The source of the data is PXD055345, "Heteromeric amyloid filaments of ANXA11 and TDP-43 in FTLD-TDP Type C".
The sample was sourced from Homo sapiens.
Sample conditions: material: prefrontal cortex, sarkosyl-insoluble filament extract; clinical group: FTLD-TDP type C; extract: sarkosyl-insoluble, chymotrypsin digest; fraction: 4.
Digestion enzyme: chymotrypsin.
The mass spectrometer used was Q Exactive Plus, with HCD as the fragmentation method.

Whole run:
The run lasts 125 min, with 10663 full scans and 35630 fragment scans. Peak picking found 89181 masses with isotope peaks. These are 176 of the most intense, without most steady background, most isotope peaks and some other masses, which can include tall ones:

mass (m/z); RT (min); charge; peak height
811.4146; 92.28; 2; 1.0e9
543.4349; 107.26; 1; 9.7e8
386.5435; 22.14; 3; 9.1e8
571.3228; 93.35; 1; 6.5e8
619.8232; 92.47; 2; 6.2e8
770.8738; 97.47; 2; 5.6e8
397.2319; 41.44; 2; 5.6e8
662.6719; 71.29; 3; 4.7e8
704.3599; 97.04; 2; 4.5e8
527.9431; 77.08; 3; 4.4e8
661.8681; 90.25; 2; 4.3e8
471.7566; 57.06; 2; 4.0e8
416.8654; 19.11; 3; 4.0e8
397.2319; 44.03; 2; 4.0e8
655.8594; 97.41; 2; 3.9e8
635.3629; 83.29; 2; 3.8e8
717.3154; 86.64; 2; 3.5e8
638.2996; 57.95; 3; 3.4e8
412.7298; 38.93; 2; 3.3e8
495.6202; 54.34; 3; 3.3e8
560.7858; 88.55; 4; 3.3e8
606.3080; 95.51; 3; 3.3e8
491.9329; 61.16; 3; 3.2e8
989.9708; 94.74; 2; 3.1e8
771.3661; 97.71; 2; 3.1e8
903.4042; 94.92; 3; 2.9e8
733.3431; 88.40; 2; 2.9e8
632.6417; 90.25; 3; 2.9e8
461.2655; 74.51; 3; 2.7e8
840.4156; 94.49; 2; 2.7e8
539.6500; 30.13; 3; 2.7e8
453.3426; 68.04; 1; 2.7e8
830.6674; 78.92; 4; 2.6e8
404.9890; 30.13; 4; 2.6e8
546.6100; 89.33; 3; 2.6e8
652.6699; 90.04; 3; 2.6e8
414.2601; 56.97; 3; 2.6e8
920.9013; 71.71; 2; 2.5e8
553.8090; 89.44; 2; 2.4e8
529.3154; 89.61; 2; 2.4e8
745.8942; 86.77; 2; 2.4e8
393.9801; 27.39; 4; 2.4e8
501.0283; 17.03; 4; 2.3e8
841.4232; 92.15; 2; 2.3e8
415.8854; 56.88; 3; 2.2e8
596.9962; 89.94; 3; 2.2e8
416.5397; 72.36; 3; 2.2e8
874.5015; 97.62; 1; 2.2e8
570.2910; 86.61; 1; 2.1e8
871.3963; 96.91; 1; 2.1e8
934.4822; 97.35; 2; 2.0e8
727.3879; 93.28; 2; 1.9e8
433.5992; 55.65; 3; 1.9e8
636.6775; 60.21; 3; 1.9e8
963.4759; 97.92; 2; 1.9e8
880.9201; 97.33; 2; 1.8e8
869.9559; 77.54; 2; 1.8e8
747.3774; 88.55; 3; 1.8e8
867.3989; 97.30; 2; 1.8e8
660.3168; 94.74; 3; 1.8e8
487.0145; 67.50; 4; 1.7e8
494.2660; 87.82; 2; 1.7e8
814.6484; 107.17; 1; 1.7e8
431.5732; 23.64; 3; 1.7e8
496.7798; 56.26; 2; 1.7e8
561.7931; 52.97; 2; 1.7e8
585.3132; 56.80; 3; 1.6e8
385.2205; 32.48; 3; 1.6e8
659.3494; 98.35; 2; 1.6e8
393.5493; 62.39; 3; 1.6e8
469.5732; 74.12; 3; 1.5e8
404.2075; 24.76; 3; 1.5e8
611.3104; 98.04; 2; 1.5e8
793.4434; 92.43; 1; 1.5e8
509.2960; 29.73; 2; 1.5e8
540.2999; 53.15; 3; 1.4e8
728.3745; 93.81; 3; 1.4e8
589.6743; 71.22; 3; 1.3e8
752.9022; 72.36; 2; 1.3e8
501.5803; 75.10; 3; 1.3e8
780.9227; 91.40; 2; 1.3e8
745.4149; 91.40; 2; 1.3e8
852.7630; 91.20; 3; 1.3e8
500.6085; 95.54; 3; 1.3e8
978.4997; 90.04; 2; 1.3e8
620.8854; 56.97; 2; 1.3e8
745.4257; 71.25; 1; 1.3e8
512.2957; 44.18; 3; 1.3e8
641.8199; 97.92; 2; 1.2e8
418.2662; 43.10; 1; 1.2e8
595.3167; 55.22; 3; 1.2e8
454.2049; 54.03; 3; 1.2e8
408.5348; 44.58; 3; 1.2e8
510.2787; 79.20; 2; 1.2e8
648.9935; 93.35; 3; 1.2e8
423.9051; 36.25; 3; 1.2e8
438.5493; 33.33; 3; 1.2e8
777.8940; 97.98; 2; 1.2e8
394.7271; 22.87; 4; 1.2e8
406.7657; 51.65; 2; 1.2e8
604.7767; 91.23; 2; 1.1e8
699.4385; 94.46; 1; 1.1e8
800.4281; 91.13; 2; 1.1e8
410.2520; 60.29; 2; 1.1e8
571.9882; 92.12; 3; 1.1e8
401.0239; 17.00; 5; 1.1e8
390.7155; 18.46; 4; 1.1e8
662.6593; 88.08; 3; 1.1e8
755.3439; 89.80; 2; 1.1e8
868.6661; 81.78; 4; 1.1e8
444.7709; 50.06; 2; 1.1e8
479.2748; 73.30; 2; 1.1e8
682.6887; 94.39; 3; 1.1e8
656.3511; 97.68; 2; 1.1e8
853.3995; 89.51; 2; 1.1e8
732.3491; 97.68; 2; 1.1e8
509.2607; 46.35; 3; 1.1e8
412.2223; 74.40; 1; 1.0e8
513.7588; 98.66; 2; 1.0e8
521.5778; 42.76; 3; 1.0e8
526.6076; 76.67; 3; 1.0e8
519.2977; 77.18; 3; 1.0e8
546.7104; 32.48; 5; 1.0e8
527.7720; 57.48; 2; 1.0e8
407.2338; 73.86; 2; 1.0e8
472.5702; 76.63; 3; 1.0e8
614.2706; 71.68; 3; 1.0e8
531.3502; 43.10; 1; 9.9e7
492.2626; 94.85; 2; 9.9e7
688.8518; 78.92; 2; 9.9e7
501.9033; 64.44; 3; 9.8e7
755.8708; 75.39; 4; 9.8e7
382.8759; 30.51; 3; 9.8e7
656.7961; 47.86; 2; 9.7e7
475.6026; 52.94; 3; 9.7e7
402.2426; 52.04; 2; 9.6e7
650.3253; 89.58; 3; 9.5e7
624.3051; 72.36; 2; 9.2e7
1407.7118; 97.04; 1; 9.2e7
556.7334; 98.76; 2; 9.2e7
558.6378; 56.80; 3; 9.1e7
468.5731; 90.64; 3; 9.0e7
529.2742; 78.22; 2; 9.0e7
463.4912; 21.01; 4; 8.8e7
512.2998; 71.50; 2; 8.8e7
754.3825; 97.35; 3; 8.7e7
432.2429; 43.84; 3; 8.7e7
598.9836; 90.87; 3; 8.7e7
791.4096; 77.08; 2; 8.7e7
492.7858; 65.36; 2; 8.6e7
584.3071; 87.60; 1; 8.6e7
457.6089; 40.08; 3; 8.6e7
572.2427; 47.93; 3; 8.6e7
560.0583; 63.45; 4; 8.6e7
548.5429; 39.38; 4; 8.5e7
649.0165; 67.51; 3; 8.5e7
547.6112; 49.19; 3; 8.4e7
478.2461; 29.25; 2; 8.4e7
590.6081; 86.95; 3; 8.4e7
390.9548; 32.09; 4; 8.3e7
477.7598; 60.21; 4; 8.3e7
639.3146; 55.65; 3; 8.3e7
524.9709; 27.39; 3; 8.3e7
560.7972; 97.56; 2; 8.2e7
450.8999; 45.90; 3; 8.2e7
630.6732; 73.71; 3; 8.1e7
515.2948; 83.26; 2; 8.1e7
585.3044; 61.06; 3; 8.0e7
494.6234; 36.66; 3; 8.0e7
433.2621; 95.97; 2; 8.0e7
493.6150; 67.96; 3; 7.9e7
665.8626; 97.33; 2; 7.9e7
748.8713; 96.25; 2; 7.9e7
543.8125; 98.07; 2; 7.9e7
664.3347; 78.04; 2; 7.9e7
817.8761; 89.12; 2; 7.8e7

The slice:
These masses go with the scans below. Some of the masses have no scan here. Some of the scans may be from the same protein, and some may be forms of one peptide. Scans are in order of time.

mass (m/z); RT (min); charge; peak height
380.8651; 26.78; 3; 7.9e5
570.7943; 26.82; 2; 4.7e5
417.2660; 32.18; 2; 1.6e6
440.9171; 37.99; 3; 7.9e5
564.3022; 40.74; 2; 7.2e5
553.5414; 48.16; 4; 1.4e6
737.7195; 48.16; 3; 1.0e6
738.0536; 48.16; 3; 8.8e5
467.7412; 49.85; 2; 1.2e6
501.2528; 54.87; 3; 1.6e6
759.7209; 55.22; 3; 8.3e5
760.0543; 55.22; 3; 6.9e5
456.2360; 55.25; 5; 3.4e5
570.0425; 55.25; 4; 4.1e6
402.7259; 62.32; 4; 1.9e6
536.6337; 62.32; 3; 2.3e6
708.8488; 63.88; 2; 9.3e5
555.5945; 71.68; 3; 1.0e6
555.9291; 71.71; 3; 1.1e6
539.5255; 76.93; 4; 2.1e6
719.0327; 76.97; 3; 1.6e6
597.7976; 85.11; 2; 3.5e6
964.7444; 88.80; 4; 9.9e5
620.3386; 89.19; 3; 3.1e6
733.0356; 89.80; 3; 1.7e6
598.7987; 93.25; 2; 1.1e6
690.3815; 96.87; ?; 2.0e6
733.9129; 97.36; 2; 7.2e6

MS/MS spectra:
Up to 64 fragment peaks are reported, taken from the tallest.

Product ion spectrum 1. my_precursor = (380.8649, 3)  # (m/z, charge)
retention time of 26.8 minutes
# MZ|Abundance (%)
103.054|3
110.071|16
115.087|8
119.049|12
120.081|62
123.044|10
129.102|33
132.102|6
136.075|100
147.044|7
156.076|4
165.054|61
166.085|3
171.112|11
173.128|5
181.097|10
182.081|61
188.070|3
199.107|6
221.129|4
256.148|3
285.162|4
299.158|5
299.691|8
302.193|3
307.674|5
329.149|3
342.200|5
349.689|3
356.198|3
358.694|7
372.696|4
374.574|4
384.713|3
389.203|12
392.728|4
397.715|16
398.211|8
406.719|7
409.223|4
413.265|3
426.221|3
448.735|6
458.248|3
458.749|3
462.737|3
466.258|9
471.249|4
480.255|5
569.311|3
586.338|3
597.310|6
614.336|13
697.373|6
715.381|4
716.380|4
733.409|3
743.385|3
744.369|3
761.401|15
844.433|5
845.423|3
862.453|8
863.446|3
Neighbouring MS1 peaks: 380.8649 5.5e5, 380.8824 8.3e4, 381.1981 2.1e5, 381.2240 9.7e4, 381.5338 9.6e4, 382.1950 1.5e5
Top candidate: RAGKSNPTFY
Confidence in the match: 99%
Fragment matches: {"y1": 182.081, "y2": 329.149, "b4": 413.265, "b6": 614.336, "b6(2+)": 307.674, "b7(2+)": 356.198, "b8(2+)": 406.719, "b9(2+)": 480.255, "b6-NH3": 597.310, "b6-NH3(2+)": 299.158, "b8-H2O(2+)": 397.715, "b8-NH3(2+)": 398.211, "b9-H2O(2+)": 471.249, "a6": 586.338, "int(PT-CO)": 171.112, "int(PT-H2O)": 181.097, "int(PT)": 199.107, "immonium F": 120.081, "immonium Y": 136.075}

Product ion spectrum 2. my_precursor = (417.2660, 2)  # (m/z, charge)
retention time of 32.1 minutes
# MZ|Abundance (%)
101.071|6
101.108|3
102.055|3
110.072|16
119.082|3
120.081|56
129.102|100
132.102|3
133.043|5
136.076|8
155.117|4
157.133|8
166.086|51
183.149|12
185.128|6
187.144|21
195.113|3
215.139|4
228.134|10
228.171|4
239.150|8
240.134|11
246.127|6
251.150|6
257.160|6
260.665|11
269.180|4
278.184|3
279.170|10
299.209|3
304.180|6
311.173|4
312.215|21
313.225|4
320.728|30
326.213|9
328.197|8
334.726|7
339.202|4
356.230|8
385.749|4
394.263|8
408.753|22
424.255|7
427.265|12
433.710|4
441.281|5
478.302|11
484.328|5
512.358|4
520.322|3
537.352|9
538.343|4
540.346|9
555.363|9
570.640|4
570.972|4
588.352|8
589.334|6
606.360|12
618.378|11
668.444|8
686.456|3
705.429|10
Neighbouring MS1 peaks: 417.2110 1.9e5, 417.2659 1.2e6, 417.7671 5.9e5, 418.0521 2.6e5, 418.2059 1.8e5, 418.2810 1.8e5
Top candidate: KVQKALF
Confidence in the match: 99%
Fragment matches: {"y1": 166.086, "y2": 279.170, "y4": 478.302, "y5": 606.360, "y6": 705.429, "b2": 228.171, "b3": 356.230, "b4": 484.328, "b5": 555.363, "b5(2+)": 278.184, "b6": 668.444, "b6(2+)": 334.726, "y5-NH3": 589.334, "b3-NH3": 339.202, "b5-H2O": 537.352, "b5-H2O(2+)": 269.180, "b6-NH3(2+)": 326.213, "a1": 101.108, "prec-NH3(2+)": 408.753, "int(KAL)": 313.225, "int(QKA)": 328.197, "int(VQKA)": 427.265, "int(QKAL)": 441.281, "immonium Q": 101.071, "immonium F": 120.081}

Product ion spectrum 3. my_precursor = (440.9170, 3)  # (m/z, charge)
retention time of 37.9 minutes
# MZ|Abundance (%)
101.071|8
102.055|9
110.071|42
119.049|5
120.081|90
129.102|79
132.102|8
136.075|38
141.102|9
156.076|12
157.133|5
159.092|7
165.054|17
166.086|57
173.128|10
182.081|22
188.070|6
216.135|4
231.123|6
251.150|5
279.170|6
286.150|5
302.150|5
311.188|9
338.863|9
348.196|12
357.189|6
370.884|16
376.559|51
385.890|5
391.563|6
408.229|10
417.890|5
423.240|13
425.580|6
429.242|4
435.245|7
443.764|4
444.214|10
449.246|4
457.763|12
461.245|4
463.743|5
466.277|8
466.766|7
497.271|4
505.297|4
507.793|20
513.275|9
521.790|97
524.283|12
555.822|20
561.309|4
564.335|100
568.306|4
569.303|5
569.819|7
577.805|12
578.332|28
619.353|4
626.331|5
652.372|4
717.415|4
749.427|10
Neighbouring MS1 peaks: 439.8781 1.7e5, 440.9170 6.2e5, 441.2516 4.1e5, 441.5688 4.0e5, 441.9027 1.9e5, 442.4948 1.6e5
Top candidate: REASKSRVQLF
Confidence in the match: 99%
Fragment matches: {"y1": 166.086, "y2": 279.170, "y6": 749.427, "b2": 286.150, "b3": 357.189, "b4": 444.214, "b7(2+)": 408.229, "b8(2+)": 457.763, "b9(2+)": 521.790, "b10(2+)": 578.332, "b8-NH3(2+)": 449.246, "b9-NH3(2+)": 513.275, "b10-NH3(2+)": 569.819, "prec-NH3(3+)": 435.245, "immonium Q": 101.071, "immonium E": 102.055, "immonium F": 120.081}

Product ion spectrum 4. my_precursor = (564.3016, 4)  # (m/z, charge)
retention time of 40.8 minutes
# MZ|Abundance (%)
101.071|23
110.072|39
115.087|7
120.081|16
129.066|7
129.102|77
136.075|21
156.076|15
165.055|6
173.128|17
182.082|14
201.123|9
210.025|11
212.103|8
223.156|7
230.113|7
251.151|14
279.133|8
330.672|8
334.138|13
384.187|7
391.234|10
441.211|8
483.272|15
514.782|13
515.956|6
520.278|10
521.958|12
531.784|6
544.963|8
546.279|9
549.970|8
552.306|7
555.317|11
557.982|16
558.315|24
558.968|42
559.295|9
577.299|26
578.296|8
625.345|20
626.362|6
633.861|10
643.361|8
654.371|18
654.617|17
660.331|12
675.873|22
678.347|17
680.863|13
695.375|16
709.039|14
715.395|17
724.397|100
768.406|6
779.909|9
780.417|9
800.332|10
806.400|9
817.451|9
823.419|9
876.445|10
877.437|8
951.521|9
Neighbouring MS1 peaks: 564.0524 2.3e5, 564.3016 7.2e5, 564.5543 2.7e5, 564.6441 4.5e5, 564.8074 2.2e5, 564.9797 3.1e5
Top candidate: KYVGETQPTGQIKIKREDY via the M+1 peak
Confidence in the match: 99%
Fragment matches: {"y1": 182.082, "y6": 823.419, "y7": 951.521, "y10(2+)": 625.345, "y11(2+)": 675.873, "y12(2+)": 724.397, "y12(3+)": 483.272, "y18(3+)": 709.039, "b3": 391.234, "b5": 577.299, "b6": 678.347, "b7": 806.400, "b15(3+)": 557.982, "y12-H2O(2+)": 715.395, "y13-NH3(2+)": 779.909, "b5-H2O": 559.295, "b6-H2O": 660.331, "b6-H2O(2+)": 330.672, "int(QPTG)": 384.187, "immonium Q": 101.071, "immonium Y": 136.075, "b15(3+) M+1": 558.315}

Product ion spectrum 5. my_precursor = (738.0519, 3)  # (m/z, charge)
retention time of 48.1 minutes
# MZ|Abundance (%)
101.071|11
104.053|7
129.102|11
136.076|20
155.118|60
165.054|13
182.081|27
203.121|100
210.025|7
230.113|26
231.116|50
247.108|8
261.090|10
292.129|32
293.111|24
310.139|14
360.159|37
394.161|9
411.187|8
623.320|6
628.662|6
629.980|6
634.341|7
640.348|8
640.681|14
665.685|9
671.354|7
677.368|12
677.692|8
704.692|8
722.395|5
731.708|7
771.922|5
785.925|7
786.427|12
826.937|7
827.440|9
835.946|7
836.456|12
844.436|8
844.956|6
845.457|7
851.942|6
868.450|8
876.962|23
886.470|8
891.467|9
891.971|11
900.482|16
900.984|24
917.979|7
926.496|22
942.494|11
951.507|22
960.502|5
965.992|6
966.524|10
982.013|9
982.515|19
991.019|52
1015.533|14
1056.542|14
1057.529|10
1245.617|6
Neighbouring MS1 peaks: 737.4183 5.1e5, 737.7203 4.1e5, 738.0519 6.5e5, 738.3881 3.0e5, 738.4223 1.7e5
Top candidate: VMEVTNKTRADVKGGTLTQY via the M+1 peak
Confidence in the match: 90%
Fragment matches: {"y1": 182.081, "y2": 310.139, "y3": 411.187, "y9": 966.524, "y16(2+)": 876.962, "y17(2+)": 926.496, "y18(2+)": 991.019, "y19(2+)": 1056.542, "y19(3+)": 704.692, "b2": 231.116, "b3": 360.159, "b11": 1245.617, "b11(2+)": 623.320, "b16(2+)": 844.436, "b17(2+)": 900.984, "b18(2+)": 951.507, "b19(2+)": 1015.533, "y2-H2O": 292.129, "y2-NH3": 293.111, "y3-NH3": 394.161, "y16-NH3(2+)": 868.450, "y17-NH3(2+)": 917.979, "y18-H2O(2+)": 982.013, "y18-NH3(2+)": 982.515, "b17-H2O(2+)": 891.971, "b18-H2O(2+)": 942.494, "a2": 203.121, "prec-H2O(3+)": 731.708, "int(TQ)": 230.113, "int(ME)": 261.090, "immonium Q": 101.071, "immonium M": 104.053, "immonium Y": 136.076}

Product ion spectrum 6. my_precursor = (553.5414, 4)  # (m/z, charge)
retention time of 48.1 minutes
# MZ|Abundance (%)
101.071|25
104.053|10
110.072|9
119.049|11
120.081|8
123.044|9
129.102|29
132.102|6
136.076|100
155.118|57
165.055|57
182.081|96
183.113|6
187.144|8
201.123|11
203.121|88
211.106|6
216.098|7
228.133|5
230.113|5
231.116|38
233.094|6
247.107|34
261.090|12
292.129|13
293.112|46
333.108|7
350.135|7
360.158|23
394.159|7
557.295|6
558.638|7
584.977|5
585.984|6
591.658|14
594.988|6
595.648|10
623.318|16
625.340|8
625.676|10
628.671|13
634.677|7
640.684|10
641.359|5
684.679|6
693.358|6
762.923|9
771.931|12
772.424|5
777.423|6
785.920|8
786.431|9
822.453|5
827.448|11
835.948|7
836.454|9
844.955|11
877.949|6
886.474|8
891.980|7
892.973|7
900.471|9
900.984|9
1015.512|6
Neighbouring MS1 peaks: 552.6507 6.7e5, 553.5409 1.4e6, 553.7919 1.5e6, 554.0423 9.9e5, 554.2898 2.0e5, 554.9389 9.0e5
Top candidate: VMEVTNKTRADVKGGTLTQY
Confidence in the match: 90%
Fragment matches: {"y1": 182.081, "y16(3+)": 584.977, "b2": 231.116, "b3": 360.158, "b11(2+)": 623.318, "b17(2+)": 900.984, "b18(3+)": 634.677, "y2-H2O": 292.129, "y2-NH3": 293.112, "y3-NH3": 394.159, "b10-NH3(2+)": 557.295, "b17-H2O(2+)": 891.980, "a2": 203.121, "int(VT-H2O)": 183.113, "int(VT)": 201.123, "int(TN)": 216.098, "int(TQ)": 230.113, "int(ME-CO)": 233.094, "int(ME)": 261.090, "immonium Q": 101.071, "immonium M": 104.053, "immonium Y": 136.076}

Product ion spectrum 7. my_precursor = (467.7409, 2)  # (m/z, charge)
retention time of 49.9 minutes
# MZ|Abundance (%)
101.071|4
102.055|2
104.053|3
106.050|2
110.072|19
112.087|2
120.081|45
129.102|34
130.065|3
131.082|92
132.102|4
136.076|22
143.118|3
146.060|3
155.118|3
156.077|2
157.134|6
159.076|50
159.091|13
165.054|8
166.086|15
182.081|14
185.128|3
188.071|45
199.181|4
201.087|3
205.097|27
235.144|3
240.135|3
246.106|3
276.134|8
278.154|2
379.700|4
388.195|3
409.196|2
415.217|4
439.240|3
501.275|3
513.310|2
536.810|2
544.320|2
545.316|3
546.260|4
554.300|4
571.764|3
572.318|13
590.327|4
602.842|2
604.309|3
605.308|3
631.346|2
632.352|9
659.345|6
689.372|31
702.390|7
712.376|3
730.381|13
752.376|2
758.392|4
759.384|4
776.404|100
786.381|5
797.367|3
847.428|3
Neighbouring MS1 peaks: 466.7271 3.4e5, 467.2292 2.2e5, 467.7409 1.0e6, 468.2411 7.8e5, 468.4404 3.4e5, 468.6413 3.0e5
Top candidate: SASGSRLAW
Confidence in the match: 99%
Fragment matches: {"y1": 205.097, "y2": 276.134, "y4": 545.316, "y5": 632.352, "y6": 689.372, "y7": 776.404, "y8": 847.428, "b2": 159.076, "b3": 246.106, "b6": 546.260, "b7": 659.345, "b8": 730.381, "y7-H2O": 758.392, "y7-NH3": 759.384, "y7-H2O(2+)": 379.700, "y8-H2O(2+)": 415.217, "b8-H2O": 712.376, "a2": 131.082, "a8": 702.390, "int(LA-CO)": 157.134, "int(LA)": 185.128, "int(SGSR)": 388.195, "immonium R-NH3": 112.087, "immonium W": 159.091}

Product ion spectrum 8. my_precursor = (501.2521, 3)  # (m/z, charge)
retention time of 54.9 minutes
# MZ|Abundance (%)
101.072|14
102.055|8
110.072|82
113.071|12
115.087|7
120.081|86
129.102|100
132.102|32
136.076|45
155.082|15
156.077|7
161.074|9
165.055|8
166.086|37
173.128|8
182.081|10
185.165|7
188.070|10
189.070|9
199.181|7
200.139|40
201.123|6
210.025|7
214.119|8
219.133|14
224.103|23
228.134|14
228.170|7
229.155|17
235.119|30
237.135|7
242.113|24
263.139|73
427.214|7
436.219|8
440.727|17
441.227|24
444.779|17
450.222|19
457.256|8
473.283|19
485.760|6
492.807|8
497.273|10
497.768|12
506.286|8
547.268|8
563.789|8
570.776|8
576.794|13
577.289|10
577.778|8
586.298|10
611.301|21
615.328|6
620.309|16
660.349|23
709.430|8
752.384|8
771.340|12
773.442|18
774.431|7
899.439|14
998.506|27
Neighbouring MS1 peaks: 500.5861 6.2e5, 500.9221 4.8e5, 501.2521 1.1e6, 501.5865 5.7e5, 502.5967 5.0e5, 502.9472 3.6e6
Top candidate: VKYNEQHVPGSPF
Confidence in the match: 95%
Fragment matches: {"y1": 166.086, "y2": 263.139, "b2": 228.170, "b7": 899.439, "b7(2+)": 450.222, "b8": 998.506, "b10(2+)": 576.794, "b11(2+)": 620.309, "b11-H2O(2+)": 611.301, "int(PGS-H2O)": 224.103, "int(PGS)": 242.113, "immonium Q": 101.072, "immonium E": 102.055, "immonium H": 110.072, "immonium F": 120.081, "immonium Y": 136.076}

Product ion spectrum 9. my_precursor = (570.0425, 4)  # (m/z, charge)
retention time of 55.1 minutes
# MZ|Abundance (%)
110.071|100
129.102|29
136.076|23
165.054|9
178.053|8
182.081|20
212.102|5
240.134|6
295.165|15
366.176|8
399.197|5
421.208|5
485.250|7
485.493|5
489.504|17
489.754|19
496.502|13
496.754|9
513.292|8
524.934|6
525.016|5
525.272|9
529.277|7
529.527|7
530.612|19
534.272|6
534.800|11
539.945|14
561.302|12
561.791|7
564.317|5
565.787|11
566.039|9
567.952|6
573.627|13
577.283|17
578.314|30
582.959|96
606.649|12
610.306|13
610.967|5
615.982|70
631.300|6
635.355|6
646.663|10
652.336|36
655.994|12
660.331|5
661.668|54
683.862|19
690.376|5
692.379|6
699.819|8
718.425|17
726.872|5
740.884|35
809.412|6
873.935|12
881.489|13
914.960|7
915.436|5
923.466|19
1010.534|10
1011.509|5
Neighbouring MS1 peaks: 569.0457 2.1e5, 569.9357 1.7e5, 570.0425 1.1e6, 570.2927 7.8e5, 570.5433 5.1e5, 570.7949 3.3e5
Top candidate: NRDRTQIALSPNNHEVHIY
Confidence in the match: 99%
Fragment matches: {"y1": 182.081, "y2": 295.165, "y5": 660.331, "y6(2+)": 399.197, "b9(2+)": 534.800, "b10(2+)": 578.314, "b12(2+)": 683.862, "b13(2+)": 740.884, "b14(2+)": 809.412, "b14(3+)": 539.945, "b15(2+)": 873.935, "b15(3+)": 582.959, "b16(2+)": 923.466, "b16(3+)": 615.982, "b17(3+)": 661.668, "b16-NH3(2+)": 914.960, "prec-NH3(4+)": 565.787, "int(PN)": 212.102, "int(HEV)": 366.176, "immonium H": 110.071, "immonium Y": 136.076, "prec-NH3(4+) M+1": 566.039}

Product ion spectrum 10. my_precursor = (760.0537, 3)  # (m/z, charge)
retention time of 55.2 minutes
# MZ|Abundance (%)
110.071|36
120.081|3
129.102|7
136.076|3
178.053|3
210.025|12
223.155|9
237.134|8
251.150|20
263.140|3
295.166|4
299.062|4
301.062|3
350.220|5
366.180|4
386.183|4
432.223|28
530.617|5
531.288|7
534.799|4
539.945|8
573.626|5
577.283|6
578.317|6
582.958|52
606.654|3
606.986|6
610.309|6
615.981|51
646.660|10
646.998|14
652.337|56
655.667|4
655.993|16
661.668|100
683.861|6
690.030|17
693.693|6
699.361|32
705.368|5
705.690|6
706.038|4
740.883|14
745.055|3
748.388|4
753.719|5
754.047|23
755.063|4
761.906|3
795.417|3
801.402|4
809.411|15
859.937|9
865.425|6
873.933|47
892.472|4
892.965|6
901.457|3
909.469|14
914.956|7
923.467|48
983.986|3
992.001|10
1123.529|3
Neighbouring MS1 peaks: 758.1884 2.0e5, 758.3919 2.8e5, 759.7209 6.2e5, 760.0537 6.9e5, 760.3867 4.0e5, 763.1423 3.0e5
Top candidate: NRDRTQIALSPNNHEVHIY via the M+1 peak
Confidence in the match: 99%
Fragment matches: {"y2": 295.166, "y3": 432.223, "y4": 531.288, "b9(2+)": 534.799, "b10(2+)": 578.317, "b12(2+)": 683.861, "b13(2+)": 740.883, "b14(2+)": 809.411, "b15(2+)": 873.933, "b16(2+)": 923.467, "b17(2+)": 992.001, "y15-NH3(2+)": 859.937, "b15-NH3(2+)": 865.425, "b16-NH3(2+)": 914.956, "prec-H2O(3+)": 753.719, "prec-NH3(3+)": 754.047, "int(VHI)": 350.220, "immonium H": 110.071, "immonium Y": 136.076}

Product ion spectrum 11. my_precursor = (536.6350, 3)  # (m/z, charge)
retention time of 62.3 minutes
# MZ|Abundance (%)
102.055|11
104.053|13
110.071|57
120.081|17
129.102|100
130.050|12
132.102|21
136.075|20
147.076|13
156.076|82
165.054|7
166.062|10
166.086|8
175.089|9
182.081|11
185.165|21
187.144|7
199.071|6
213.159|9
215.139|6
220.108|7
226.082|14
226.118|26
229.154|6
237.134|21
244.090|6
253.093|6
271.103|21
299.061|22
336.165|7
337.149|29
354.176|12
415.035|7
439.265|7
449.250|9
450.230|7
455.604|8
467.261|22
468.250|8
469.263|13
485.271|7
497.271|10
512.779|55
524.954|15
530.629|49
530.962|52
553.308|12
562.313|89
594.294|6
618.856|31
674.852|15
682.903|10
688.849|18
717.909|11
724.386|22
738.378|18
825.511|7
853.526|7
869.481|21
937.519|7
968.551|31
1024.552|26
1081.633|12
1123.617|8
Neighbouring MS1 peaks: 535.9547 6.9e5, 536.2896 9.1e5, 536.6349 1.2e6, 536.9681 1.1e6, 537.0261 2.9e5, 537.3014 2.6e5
Top candidate: ENKIVSGNLRILDH
Confidence in the match: 99%
Fragment matches: {"y1": 156.076, "y2": 271.103, "y4": 497.271, "y8": 937.519, "y8(2+)": 469.263, "y9": 1024.552, "y9(2+)": 512.779, "y10": 1123.617, "y10(2+)": 562.313, "y11(2+)": 618.856, "y12(2+)": 682.903, "y12(3+)": 455.604, "b2": 244.090, "b4": 485.271, "y2-H2O": 253.093, "y10-H2O(2+)": 553.308, "b2-H2O": 226.082, "b3-H2O": 354.176, "b4-H2O": 467.261, "b13-H2O(2+)": 717.909, "a1": 102.055, "prec-H2O(3+)": 530.629, "prec-NH3(3+)": 530.962, "int(IV-CO)": 185.165, "int(IV)": 213.159, "immonium H": 110.071}

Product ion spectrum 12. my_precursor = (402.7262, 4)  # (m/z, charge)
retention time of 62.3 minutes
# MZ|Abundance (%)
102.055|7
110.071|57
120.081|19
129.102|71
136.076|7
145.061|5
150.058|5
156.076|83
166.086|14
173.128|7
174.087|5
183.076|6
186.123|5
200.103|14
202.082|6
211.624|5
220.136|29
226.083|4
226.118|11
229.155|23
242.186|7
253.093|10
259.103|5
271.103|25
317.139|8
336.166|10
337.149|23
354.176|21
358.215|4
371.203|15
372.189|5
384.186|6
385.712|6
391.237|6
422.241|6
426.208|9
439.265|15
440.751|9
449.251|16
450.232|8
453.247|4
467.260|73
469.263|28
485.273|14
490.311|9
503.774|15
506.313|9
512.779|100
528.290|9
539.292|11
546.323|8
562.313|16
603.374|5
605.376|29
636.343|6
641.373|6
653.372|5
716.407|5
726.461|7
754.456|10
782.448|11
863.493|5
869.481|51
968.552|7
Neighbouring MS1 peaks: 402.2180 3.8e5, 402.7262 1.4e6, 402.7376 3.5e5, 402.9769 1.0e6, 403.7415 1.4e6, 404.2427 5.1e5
Same neutral mass as scan 11, at another charge and at about the same time. Recurring here: that scan's b4, y1, y2, y8(2+), y9(2+) and y10(2+).
Top candidate: ENKIVSGNLRILDH
Confidence in the match: 99%
Fragment matches: {"y1": 156.076, "y2": 271.103, "y3": 384.186, "y5": 653.372, "y7(2+)": 440.751, "y8(2+)": 469.263, "y9(2+)": 512.779, "y10(2+)": 562.313, "b3": 372.189, "b4": 485.273, "y2-H2O": 253.093, "y5-NH3": 636.343, "y9-H2O(2+)": 503.774, "b2-H2O": 226.083, "b3-H2O": 354.176, "b4-H2O": 467.260, "a1": 102.055, "int(SG)": 145.061, "int(KI)": 242.186, "int(SGN)": 259.103, "immonium H": 110.071}

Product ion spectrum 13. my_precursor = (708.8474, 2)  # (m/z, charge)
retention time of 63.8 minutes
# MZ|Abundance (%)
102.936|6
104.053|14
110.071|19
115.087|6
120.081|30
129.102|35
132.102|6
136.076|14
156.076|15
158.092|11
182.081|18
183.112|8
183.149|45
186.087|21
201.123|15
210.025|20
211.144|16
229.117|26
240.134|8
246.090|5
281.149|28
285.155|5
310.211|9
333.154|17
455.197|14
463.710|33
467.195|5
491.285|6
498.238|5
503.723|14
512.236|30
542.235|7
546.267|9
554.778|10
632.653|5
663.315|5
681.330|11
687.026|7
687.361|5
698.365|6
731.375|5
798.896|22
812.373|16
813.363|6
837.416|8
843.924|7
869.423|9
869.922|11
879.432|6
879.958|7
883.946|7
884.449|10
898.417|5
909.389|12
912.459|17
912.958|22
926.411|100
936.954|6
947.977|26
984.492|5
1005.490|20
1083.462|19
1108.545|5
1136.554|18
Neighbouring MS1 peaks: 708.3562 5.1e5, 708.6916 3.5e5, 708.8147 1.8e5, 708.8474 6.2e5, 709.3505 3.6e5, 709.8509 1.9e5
Top candidate: LTHGNSAMNPIVY
Confidence in the match: 98%
Fragment matches: {"y1": 182.081, "y2": 281.149, "y4": 491.285, "b7": 681.330, "b8": 812.373, "b9": 926.411, "b9(2+)": 463.710, "b10(2+)": 512.236, "b11": 1136.554, "b7-H2O": 663.315, "b9-NH3": 909.389, "b9-NH3(2+)": 455.197, "b10-NH3(2+)": 503.723, "a9": 898.417, "int(PIV)": 310.211, "immonium M": 104.053, "immonium H": 110.071, "immonium Y": 136.076}

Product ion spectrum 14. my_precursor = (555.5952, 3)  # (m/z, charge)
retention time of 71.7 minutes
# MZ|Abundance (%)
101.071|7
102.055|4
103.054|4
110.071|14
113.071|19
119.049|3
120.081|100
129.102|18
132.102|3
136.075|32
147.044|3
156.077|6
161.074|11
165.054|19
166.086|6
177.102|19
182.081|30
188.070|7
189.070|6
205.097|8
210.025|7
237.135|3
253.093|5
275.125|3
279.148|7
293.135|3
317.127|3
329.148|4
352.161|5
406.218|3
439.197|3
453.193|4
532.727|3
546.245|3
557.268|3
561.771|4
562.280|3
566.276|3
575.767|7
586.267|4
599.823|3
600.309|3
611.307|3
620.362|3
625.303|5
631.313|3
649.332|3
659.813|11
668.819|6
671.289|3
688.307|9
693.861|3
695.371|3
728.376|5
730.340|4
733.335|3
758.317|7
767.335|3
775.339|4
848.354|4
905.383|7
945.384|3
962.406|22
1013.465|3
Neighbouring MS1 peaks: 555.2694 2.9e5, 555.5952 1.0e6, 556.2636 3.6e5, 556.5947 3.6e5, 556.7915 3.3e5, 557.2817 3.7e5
Top candidate: GMQEKNPIDHVSFY
Confidence in the match: 99%
Fragment matches: {"y1": 182.081, "y2": 329.148, "y6": 767.335, "b2": 189.070, "b3": 317.127, "b6": 688.307, "b9": 1013.465, "b10(2+)": 575.767, "b11(2+)": 625.303, "b12(2+)": 668.819, "y12-NH3(2+)": 730.340, "b12-H2O(2+)": 659.813, "a2": 161.074, "int(HV)": 237.135, "int(DH)": 253.093, "int(DHV)": 352.161, "int(PIDHVS)": 649.332, "immonium Q": 101.071, "immonium E": 102.055, "immonium H": 110.071, "immonium F": 120.081, "immonium Y": 136.075}

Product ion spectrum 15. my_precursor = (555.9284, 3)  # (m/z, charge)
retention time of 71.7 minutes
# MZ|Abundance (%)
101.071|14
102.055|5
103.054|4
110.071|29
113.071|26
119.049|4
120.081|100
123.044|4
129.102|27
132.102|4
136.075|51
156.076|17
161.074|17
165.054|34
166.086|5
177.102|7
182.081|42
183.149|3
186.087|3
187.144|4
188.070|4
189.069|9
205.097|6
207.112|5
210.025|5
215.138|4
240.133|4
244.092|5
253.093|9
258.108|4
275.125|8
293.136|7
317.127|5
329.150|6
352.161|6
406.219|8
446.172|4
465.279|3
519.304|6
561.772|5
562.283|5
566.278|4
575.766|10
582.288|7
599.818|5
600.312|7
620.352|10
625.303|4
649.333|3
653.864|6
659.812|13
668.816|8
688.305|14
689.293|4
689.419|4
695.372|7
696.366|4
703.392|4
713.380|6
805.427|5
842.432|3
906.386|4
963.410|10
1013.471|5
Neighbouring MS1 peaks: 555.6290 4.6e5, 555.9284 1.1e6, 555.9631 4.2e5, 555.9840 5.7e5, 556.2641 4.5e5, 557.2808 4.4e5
Top candidate: GMQEKNPIDHVSFY via the M+1 peak
Confidence in the match: 99%
Fragment matches: {"y1": 182.081, "y2": 329.150, "b2": 189.069, "b3": 317.127, "b4": 446.172, "b6": 688.305, "b9": 1013.471, "b10(2+)": 575.766, "b11(2+)": 625.303, "b12(2+)": 668.816, "b12-H2O(2+)": 659.812, "a2": 161.074, "int(DH)": 253.093, "int(QE)": 258.108, "int(DHV)": 352.161, "int(PIDHVS)": 649.333, "immonium Q": 101.071, "immonium E": 102.055, "immonium H": 110.071, "immonium F": 120.081, "immonium Y": 136.075}

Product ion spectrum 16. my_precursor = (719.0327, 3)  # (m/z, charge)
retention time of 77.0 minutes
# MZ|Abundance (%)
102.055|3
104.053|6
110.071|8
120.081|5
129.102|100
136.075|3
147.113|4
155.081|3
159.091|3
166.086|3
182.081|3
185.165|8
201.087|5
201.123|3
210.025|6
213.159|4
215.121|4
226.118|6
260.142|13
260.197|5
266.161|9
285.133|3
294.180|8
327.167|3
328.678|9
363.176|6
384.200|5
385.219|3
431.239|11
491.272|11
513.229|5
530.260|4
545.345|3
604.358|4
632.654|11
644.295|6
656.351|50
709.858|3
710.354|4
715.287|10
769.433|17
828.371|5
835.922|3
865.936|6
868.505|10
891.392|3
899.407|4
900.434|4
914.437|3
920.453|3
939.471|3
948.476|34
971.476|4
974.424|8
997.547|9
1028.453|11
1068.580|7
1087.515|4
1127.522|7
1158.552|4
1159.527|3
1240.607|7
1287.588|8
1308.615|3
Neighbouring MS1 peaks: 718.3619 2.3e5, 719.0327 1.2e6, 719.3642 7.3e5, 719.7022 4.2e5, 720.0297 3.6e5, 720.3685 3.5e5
Top candidate: MKPGATGESDLAEVLPQHKF
Confidence in the match: 99%
Fragment matches: {"y1": 166.086, "y2": 294.180, "y3": 431.239, "y5": 656.351, "y5(2+)": 328.678, "y6": 769.433, "y6(2+)": 385.219, "y7": 868.505, "y8": 997.547, "y9": 1068.580, "y15(2+)": 835.922, "y18(2+)": 948.476, "y18(3+)": 632.654, "b2": 260.142, "b10": 974.424, "b11": 1087.515, "b12": 1158.552, "b13": 1287.588, "b13(2+)": 644.295, "y18-H2O(2+)": 939.471, "int(PG)": 155.081, "int(VL-CO)": 185.165, "int(AE)": 201.087, "int(VL)": 213.159, "int(PQ)": 226.118, "int(HK)": 266.161, "int(PGAT)": 327.167, "int(PQH)": 363.176, "int(PQHK)": 491.272, "int(PGATGE)": 513.229, "immonium E": 102.055, "immonium M": 104.053, "immonium H": 110.071, "immonium F": 120.081}

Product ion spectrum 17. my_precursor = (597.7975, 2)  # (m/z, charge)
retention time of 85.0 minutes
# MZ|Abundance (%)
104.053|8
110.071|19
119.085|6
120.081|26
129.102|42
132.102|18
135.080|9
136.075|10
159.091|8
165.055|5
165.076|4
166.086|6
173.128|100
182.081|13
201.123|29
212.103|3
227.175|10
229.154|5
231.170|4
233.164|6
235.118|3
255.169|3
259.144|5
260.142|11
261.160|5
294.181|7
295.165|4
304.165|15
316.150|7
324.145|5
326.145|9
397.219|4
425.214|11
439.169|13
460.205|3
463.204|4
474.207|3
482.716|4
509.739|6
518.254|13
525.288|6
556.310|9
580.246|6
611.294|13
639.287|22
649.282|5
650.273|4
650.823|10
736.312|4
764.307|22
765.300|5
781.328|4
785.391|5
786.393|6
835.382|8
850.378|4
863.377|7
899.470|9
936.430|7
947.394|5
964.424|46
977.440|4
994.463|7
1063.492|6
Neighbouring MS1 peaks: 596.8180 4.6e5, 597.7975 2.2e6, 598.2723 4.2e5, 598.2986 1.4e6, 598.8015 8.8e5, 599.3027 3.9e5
Top candidate: SLDWHPNNVL
Confidence in the match: 99%
Fragment matches: {"y1": 132.102, "y2": 231.170, "y5": 556.310, "y8": 994.463, "b2": 201.123, "b3": 316.150, "b5": 639.287, "b7": 850.378, "b8": 964.424, "b8(2+)": 482.716, "b9": 1063.492, "y8-NH3": 977.440, "b8-NH3": 947.394, "b8-NH3(2+)": 474.207, "a2": 173.128, "a5": 611.294, "a8": 936.430, "int(PN)": 212.103, "int(HP)": 235.118, "int(WH)": 324.145, "int(PNN)": 326.145, "int(PNNV)": 425.214, "int(DWH)": 439.169, "int(HPNN)": 463.204, "immonium H": 110.071, "immonium W": 159.091}

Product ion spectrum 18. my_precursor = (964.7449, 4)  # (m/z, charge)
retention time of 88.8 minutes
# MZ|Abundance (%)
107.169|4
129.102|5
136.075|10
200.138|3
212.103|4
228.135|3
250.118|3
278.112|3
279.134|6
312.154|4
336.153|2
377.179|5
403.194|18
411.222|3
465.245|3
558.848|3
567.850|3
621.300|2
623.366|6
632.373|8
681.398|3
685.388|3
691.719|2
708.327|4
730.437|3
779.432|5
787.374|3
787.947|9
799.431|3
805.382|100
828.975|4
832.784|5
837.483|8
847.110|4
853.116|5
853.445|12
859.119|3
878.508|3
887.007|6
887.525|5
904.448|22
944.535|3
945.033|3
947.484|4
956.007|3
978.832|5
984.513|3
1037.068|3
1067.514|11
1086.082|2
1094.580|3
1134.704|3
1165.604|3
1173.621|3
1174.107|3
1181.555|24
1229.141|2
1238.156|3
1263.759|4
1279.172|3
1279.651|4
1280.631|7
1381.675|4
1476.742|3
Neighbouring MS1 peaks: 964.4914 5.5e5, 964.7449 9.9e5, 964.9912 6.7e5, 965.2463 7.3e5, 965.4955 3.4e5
Top candidate: QVKVQGPKGLVEPVDVVDNADGTQTVNYVPSREGPY via the M+1 peak
Confidence in the match: 95%
Fragment matches: {"y2": 279.134, "y3": 336.153, "y5": 621.300, "y6": 708.327, "y7": 805.382, "y7(2+)": 403.194, "y8": 904.448, "y9": 1067.514, "y10": 1181.555, "y11": 1280.631, "y12": 1381.675, "b2": 228.135, "b11": 1134.704, "b11(2+)": 567.850, "b12": 1263.759, "b12(2+)": 632.373, "b14(2+)": 730.437, "b15(2+)": 787.947, "b16(2+)": 837.483, "b17(2+)": 887.007, "b18(2+)": 944.535, "b20(2+)": 1037.068, "b20(3+)": 691.719, "b21(2+)": 1094.580, "b23(2+)": 1173.621, "b25(3+)": 859.119, "b28(3+)": 984.513, "y7-H2O": 787.374, "b11-H2O(2+)": 558.848, "b12-H2O(2+)": 623.366, "b15-NH3(2+)": 779.432, "b16-NH3(2+)": 828.975, "b17-NH3(2+)": 878.508, "b21-NH3(2+)": 1086.082, "b24-NH3(2+)": 1229.141, "b25-H2O(2+)": 1279.172, "b25-NH3(2+)": 1279.651, "a2": 200.138, "int(NY-CO)": 250.118, "int(NY)": 278.112, "int(PVD)": 312.154, "int(VNY)": 377.179, "int(PVDV)": 411.222, "immonium Y": 136.075, "b18(2+) M+1": 945.033}

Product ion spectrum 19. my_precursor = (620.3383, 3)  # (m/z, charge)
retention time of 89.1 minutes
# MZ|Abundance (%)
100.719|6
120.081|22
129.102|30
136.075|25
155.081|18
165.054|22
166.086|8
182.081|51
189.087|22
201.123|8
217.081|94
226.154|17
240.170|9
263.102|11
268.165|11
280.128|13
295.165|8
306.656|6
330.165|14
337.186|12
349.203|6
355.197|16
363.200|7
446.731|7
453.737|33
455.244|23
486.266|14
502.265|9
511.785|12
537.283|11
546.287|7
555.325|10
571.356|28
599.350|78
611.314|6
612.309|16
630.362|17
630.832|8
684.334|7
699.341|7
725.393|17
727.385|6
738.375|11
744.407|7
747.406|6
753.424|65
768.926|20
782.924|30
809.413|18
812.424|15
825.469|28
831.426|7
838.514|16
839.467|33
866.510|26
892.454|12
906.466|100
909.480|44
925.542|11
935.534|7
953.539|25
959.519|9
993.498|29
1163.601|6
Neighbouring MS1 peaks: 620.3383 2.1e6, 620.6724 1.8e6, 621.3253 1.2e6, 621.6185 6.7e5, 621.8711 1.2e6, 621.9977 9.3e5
Top candidate: RDLTIPGLSPAERSAIY
Confidence in the match: 99%
Fragment matches: {"y1": 182.081, "y2": 295.165, "y6": 738.375, "y7": 809.413, "y8": 906.466, "y8(2+)": 453.737, "y9": 993.498, "y11": 1163.601, "y12(2+)": 630.832, "b4": 486.266, "b5": 599.350, "b7": 753.424, "b8": 866.510, "b9": 953.539, "b14(2+)": 747.406, "b15(2+)": 782.924, "b16(2+)": 839.467, "b9-H2O": 935.534, "a5": 571.356, "a8": 838.514, "a9": 925.542, "int(PG)": 155.081, "int(LS)": 201.123, "int(IPG)": 268.165, "int(DLT)": 330.165, "int(PGLS)": 355.197, "int(PAERSA)": 612.309, "immonium Y": 136.075}

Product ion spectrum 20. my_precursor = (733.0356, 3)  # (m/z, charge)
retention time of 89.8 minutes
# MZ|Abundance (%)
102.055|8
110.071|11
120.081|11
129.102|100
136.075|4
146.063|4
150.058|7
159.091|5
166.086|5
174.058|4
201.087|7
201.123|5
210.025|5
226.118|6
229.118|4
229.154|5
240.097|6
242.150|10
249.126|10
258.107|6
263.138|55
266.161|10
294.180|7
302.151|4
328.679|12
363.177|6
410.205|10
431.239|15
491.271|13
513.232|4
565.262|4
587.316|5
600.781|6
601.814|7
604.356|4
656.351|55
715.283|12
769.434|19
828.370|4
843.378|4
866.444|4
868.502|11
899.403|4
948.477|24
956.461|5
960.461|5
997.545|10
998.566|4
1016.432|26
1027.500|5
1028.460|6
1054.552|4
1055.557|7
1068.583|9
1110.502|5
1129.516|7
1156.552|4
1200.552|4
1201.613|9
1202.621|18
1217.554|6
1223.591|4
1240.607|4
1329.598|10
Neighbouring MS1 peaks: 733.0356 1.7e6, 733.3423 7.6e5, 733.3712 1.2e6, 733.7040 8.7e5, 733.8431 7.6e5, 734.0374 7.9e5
Against scan 16, the neutral mass is about 42.01 Da heavier. Recurring here: scan 16's y3, y5, y5(2+), y6, y7, y8, y9 and y18(2+). Moved by the same mass: that scan's b2 to 302.151, b10 to 1016.432, b11 to 1129.516, b12 to 1200.552, b13 to 1329.598.
Top candidate: (ac)-MKPGATGESDLAEVLPQHKF
Confidence in the match: 99%
Fragment matches: {"y1": 166.086, "y2": 294.180, "y3": 431.239, "y5": 656.351, "y5(2+)": 328.679, "y6": 769.434, "y7": 868.502, "y8": 997.545, "y9": 1068.583, "y18(2+)": 948.477, "b1": 174.058, "b2": 302.151, "b10": 1016.432, "b11": 1129.516, "b11(2+)": 565.262, "b12": 1200.552, "b12(2+)": 600.781, "b13": 1329.598, "a1": 146.063, "int(PGA)": 226.118, "int(PQH)": 363.177, "int(PQHK)": 491.271, "int(PGATGE)": 513.232, "immonium E": 102.055, "immonium H": 110.071, "immonium F": 120.081}

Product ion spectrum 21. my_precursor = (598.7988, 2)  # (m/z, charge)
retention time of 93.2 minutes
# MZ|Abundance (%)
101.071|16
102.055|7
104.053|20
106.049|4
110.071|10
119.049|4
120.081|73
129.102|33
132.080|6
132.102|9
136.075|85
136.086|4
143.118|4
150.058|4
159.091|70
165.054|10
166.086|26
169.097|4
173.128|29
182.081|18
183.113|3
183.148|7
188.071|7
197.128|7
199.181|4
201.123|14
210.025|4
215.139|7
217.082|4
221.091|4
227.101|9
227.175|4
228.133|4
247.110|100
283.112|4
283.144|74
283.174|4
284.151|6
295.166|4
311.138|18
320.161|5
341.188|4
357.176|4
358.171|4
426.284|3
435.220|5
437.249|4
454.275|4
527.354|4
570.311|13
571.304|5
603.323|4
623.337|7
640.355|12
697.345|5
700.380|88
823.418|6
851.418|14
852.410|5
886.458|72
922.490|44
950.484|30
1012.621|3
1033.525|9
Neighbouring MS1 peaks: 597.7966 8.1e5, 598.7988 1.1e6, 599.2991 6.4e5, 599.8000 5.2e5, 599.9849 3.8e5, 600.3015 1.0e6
Top candidate: YFWPRTVPM
Confidence in the match: 99%
Fragment matches: {"y1": 150.058, "y2": 247.110, "y5": 603.323, "y6": 700.380, "y7": 886.458, "y8": 1033.525, "b2": 311.138, "b6": 851.418, "b7": 950.484, "y7-NH3(2+)": 435.220, "a2": 283.144, "a6": 823.418, "a7": 922.490, "int(TV-CO)": 173.128, "int(TV-H2O)": 183.113, "int(VP)": 197.128, "int(TV)": 201.123, "int(PRTV)": 454.275, "immonium M": 104.053, "immonium F": 120.081, "immonium Y": 136.075, "immonium W": 159.091}

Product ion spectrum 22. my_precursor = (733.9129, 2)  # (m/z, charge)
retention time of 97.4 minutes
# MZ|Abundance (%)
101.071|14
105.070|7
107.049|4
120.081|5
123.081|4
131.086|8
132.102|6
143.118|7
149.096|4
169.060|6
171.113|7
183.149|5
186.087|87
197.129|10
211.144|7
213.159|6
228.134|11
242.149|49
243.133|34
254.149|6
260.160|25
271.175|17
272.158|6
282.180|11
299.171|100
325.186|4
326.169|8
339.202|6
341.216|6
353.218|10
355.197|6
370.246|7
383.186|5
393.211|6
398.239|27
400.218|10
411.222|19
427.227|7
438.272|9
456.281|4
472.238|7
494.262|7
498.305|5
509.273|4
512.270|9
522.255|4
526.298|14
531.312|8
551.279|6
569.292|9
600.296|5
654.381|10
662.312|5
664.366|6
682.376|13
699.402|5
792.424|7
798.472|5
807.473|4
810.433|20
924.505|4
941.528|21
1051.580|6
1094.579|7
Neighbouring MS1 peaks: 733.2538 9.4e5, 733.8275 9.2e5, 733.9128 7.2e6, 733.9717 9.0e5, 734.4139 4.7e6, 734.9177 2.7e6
Top candidate: ANIVQPLAETGLQL
Confidence in the match: 99%
Fragment matches: {"y1": 132.102, "y2": 260.160, "y5": 531.312, "y9": 941.528, "b2": 186.087, "b3": 299.171, "b4": 398.239, "b5": 526.298, "b8": 807.473, "b11": 1094.579, "y2-H2O": 242.149, "y2-NH3": 243.133, "y9-NH3": 924.505, "y10-H2O": 1051.580, "b2-NH3": 169.060, "b5-NH3": 509.273, "a3": 271.175, "a4": 370.246, "a5": 498.305, "int(GL-CO)": 143.118, "int(GL)": 171.113, "int(PL-CO)": 183.149, "int(PL)": 211.144, "int(IV)": 213.159, "int(NI)": 228.134, "int(TGL-H2O)": 254.149, "int(TGL)": 272.158, "int(PLA)": 282.180, "int(VQP)": 325.186, "int(QPL)": 339.202, "int(IVQ)": 341.216, "int(TGLQ)": 400.218, "int(PLAE)": 411.222, "int(IVQP)": 438.272, "int(PLAET)": 512.270, "int(PLAETG)": 569.292, "immonium Q": 101.071}

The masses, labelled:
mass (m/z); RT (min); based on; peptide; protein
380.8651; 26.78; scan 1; RAGKSNPTFY; ACAD11
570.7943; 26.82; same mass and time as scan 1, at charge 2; RAGKSNPTFY; ACAD11
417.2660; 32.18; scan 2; KVQKALF; ACAD11
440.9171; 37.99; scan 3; REASKSRVQLF; SAMHD1
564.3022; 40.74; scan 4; KYVGETQPTGQIKIKREDY via the M+1 peak; SAMHD1
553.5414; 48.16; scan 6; VMEVTNKTRADVKGGTLTQY; UGP2
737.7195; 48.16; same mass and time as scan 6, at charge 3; VMEVTNKTRADVKGGTLTQY; UGP2
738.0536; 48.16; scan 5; VMEVTNKTRADVKGGTLTQY via the M+1 peak; UGP2
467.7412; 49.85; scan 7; SASGSRLAW; ARPC1A
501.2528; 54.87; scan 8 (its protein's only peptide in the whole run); VKYNEQHVPGSPF; FLNA (rests on one peptide)
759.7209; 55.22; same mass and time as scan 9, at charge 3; NRDRTQIALSPNNHEVHIY; ARPC1A
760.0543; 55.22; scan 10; NRDRTQIALSPNNHEVHIY via the M+1 peak; ARPC1A
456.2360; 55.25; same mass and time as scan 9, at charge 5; NRDRTQIALSPNNHEVHIY; ARPC1A
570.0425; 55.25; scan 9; NRDRTQIALSPNNHEVHIY; ARPC1A
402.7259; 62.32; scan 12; ENKIVSGNLRILDH; UGP2
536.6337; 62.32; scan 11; ENKIVSGNLRILDH; UGP2
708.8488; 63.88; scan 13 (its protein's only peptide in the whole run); LTHGNSAMNPIVY; ADORA1 (rests on one peptide)
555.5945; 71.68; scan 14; GMQEKNPIDHVSFY; SAMHD1
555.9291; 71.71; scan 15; GMQEKNPIDHVSFY via the M+1 peak; SAMHD1
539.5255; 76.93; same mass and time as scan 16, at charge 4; MKPGATGESDLAEVLPQHKF; ACAD11
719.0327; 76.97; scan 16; MKPGATGESDLAEVLPQHKF; ACAD11
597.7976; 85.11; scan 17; SLDWHPNNVL; ARPC1A (or a close relative)
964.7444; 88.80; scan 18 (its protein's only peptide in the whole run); QVKVQGPKGLVEPVDVVDNADGTQTVNYVPSREGPY via the M+1 peak; FLNA (rests on one peptide)
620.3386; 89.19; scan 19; RDLTIPGLSPAERSAIY; ACAD11
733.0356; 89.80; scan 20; (ac)-MKPGATGESDLAEVLPQHKF; ACAD11
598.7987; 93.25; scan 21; YFWPRTVPM; ACAD11
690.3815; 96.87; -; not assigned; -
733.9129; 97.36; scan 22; ANIVQPLAETGLQL; ACAD11

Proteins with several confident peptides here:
- Scans 1, 2, 16, 19, 20, 21 and 22: 6 peptides of Acyl-CoA dehydrogenase family member 11 (ACAD11, Q709F0). These scans cover residues 1-20, 50-59, 89-95, 130-146, 262-270 and 341-354 of its 780 residues.
- Scans 3, 4, 14 and 15: 3 peptides of Deoxynucleoside triphosphate triphosphohydrolase SAMHD1 (SAMHD1, Q9Y3Z3). These scans cover residues 455-473, 508-521 and 611-621 of its 626 residues.
- Scans 5, 6, 11 and 12: 2 peptides of UTP--glucose-1-phosphate uridylyltransferase (UGP2, Q16851). These scans cover residues 279-298 and 495-508 of its 508 residues.
- Scans 7, 9, 10 and 17: 3 peptides of Actin-related protein 2/3 complex subunit 1A (ARPC1A, Q92747). These scans cover residues 17-35, 147-156 and 213-221 of its 370 residues. 1 of the peptides could also come from a close relative.
- Scans 8 and 18: 2 peptides of Filamin-A (FLNA, P21333). These scans cover residues 1484-1519 and 1936-1948 of its 2647 residues.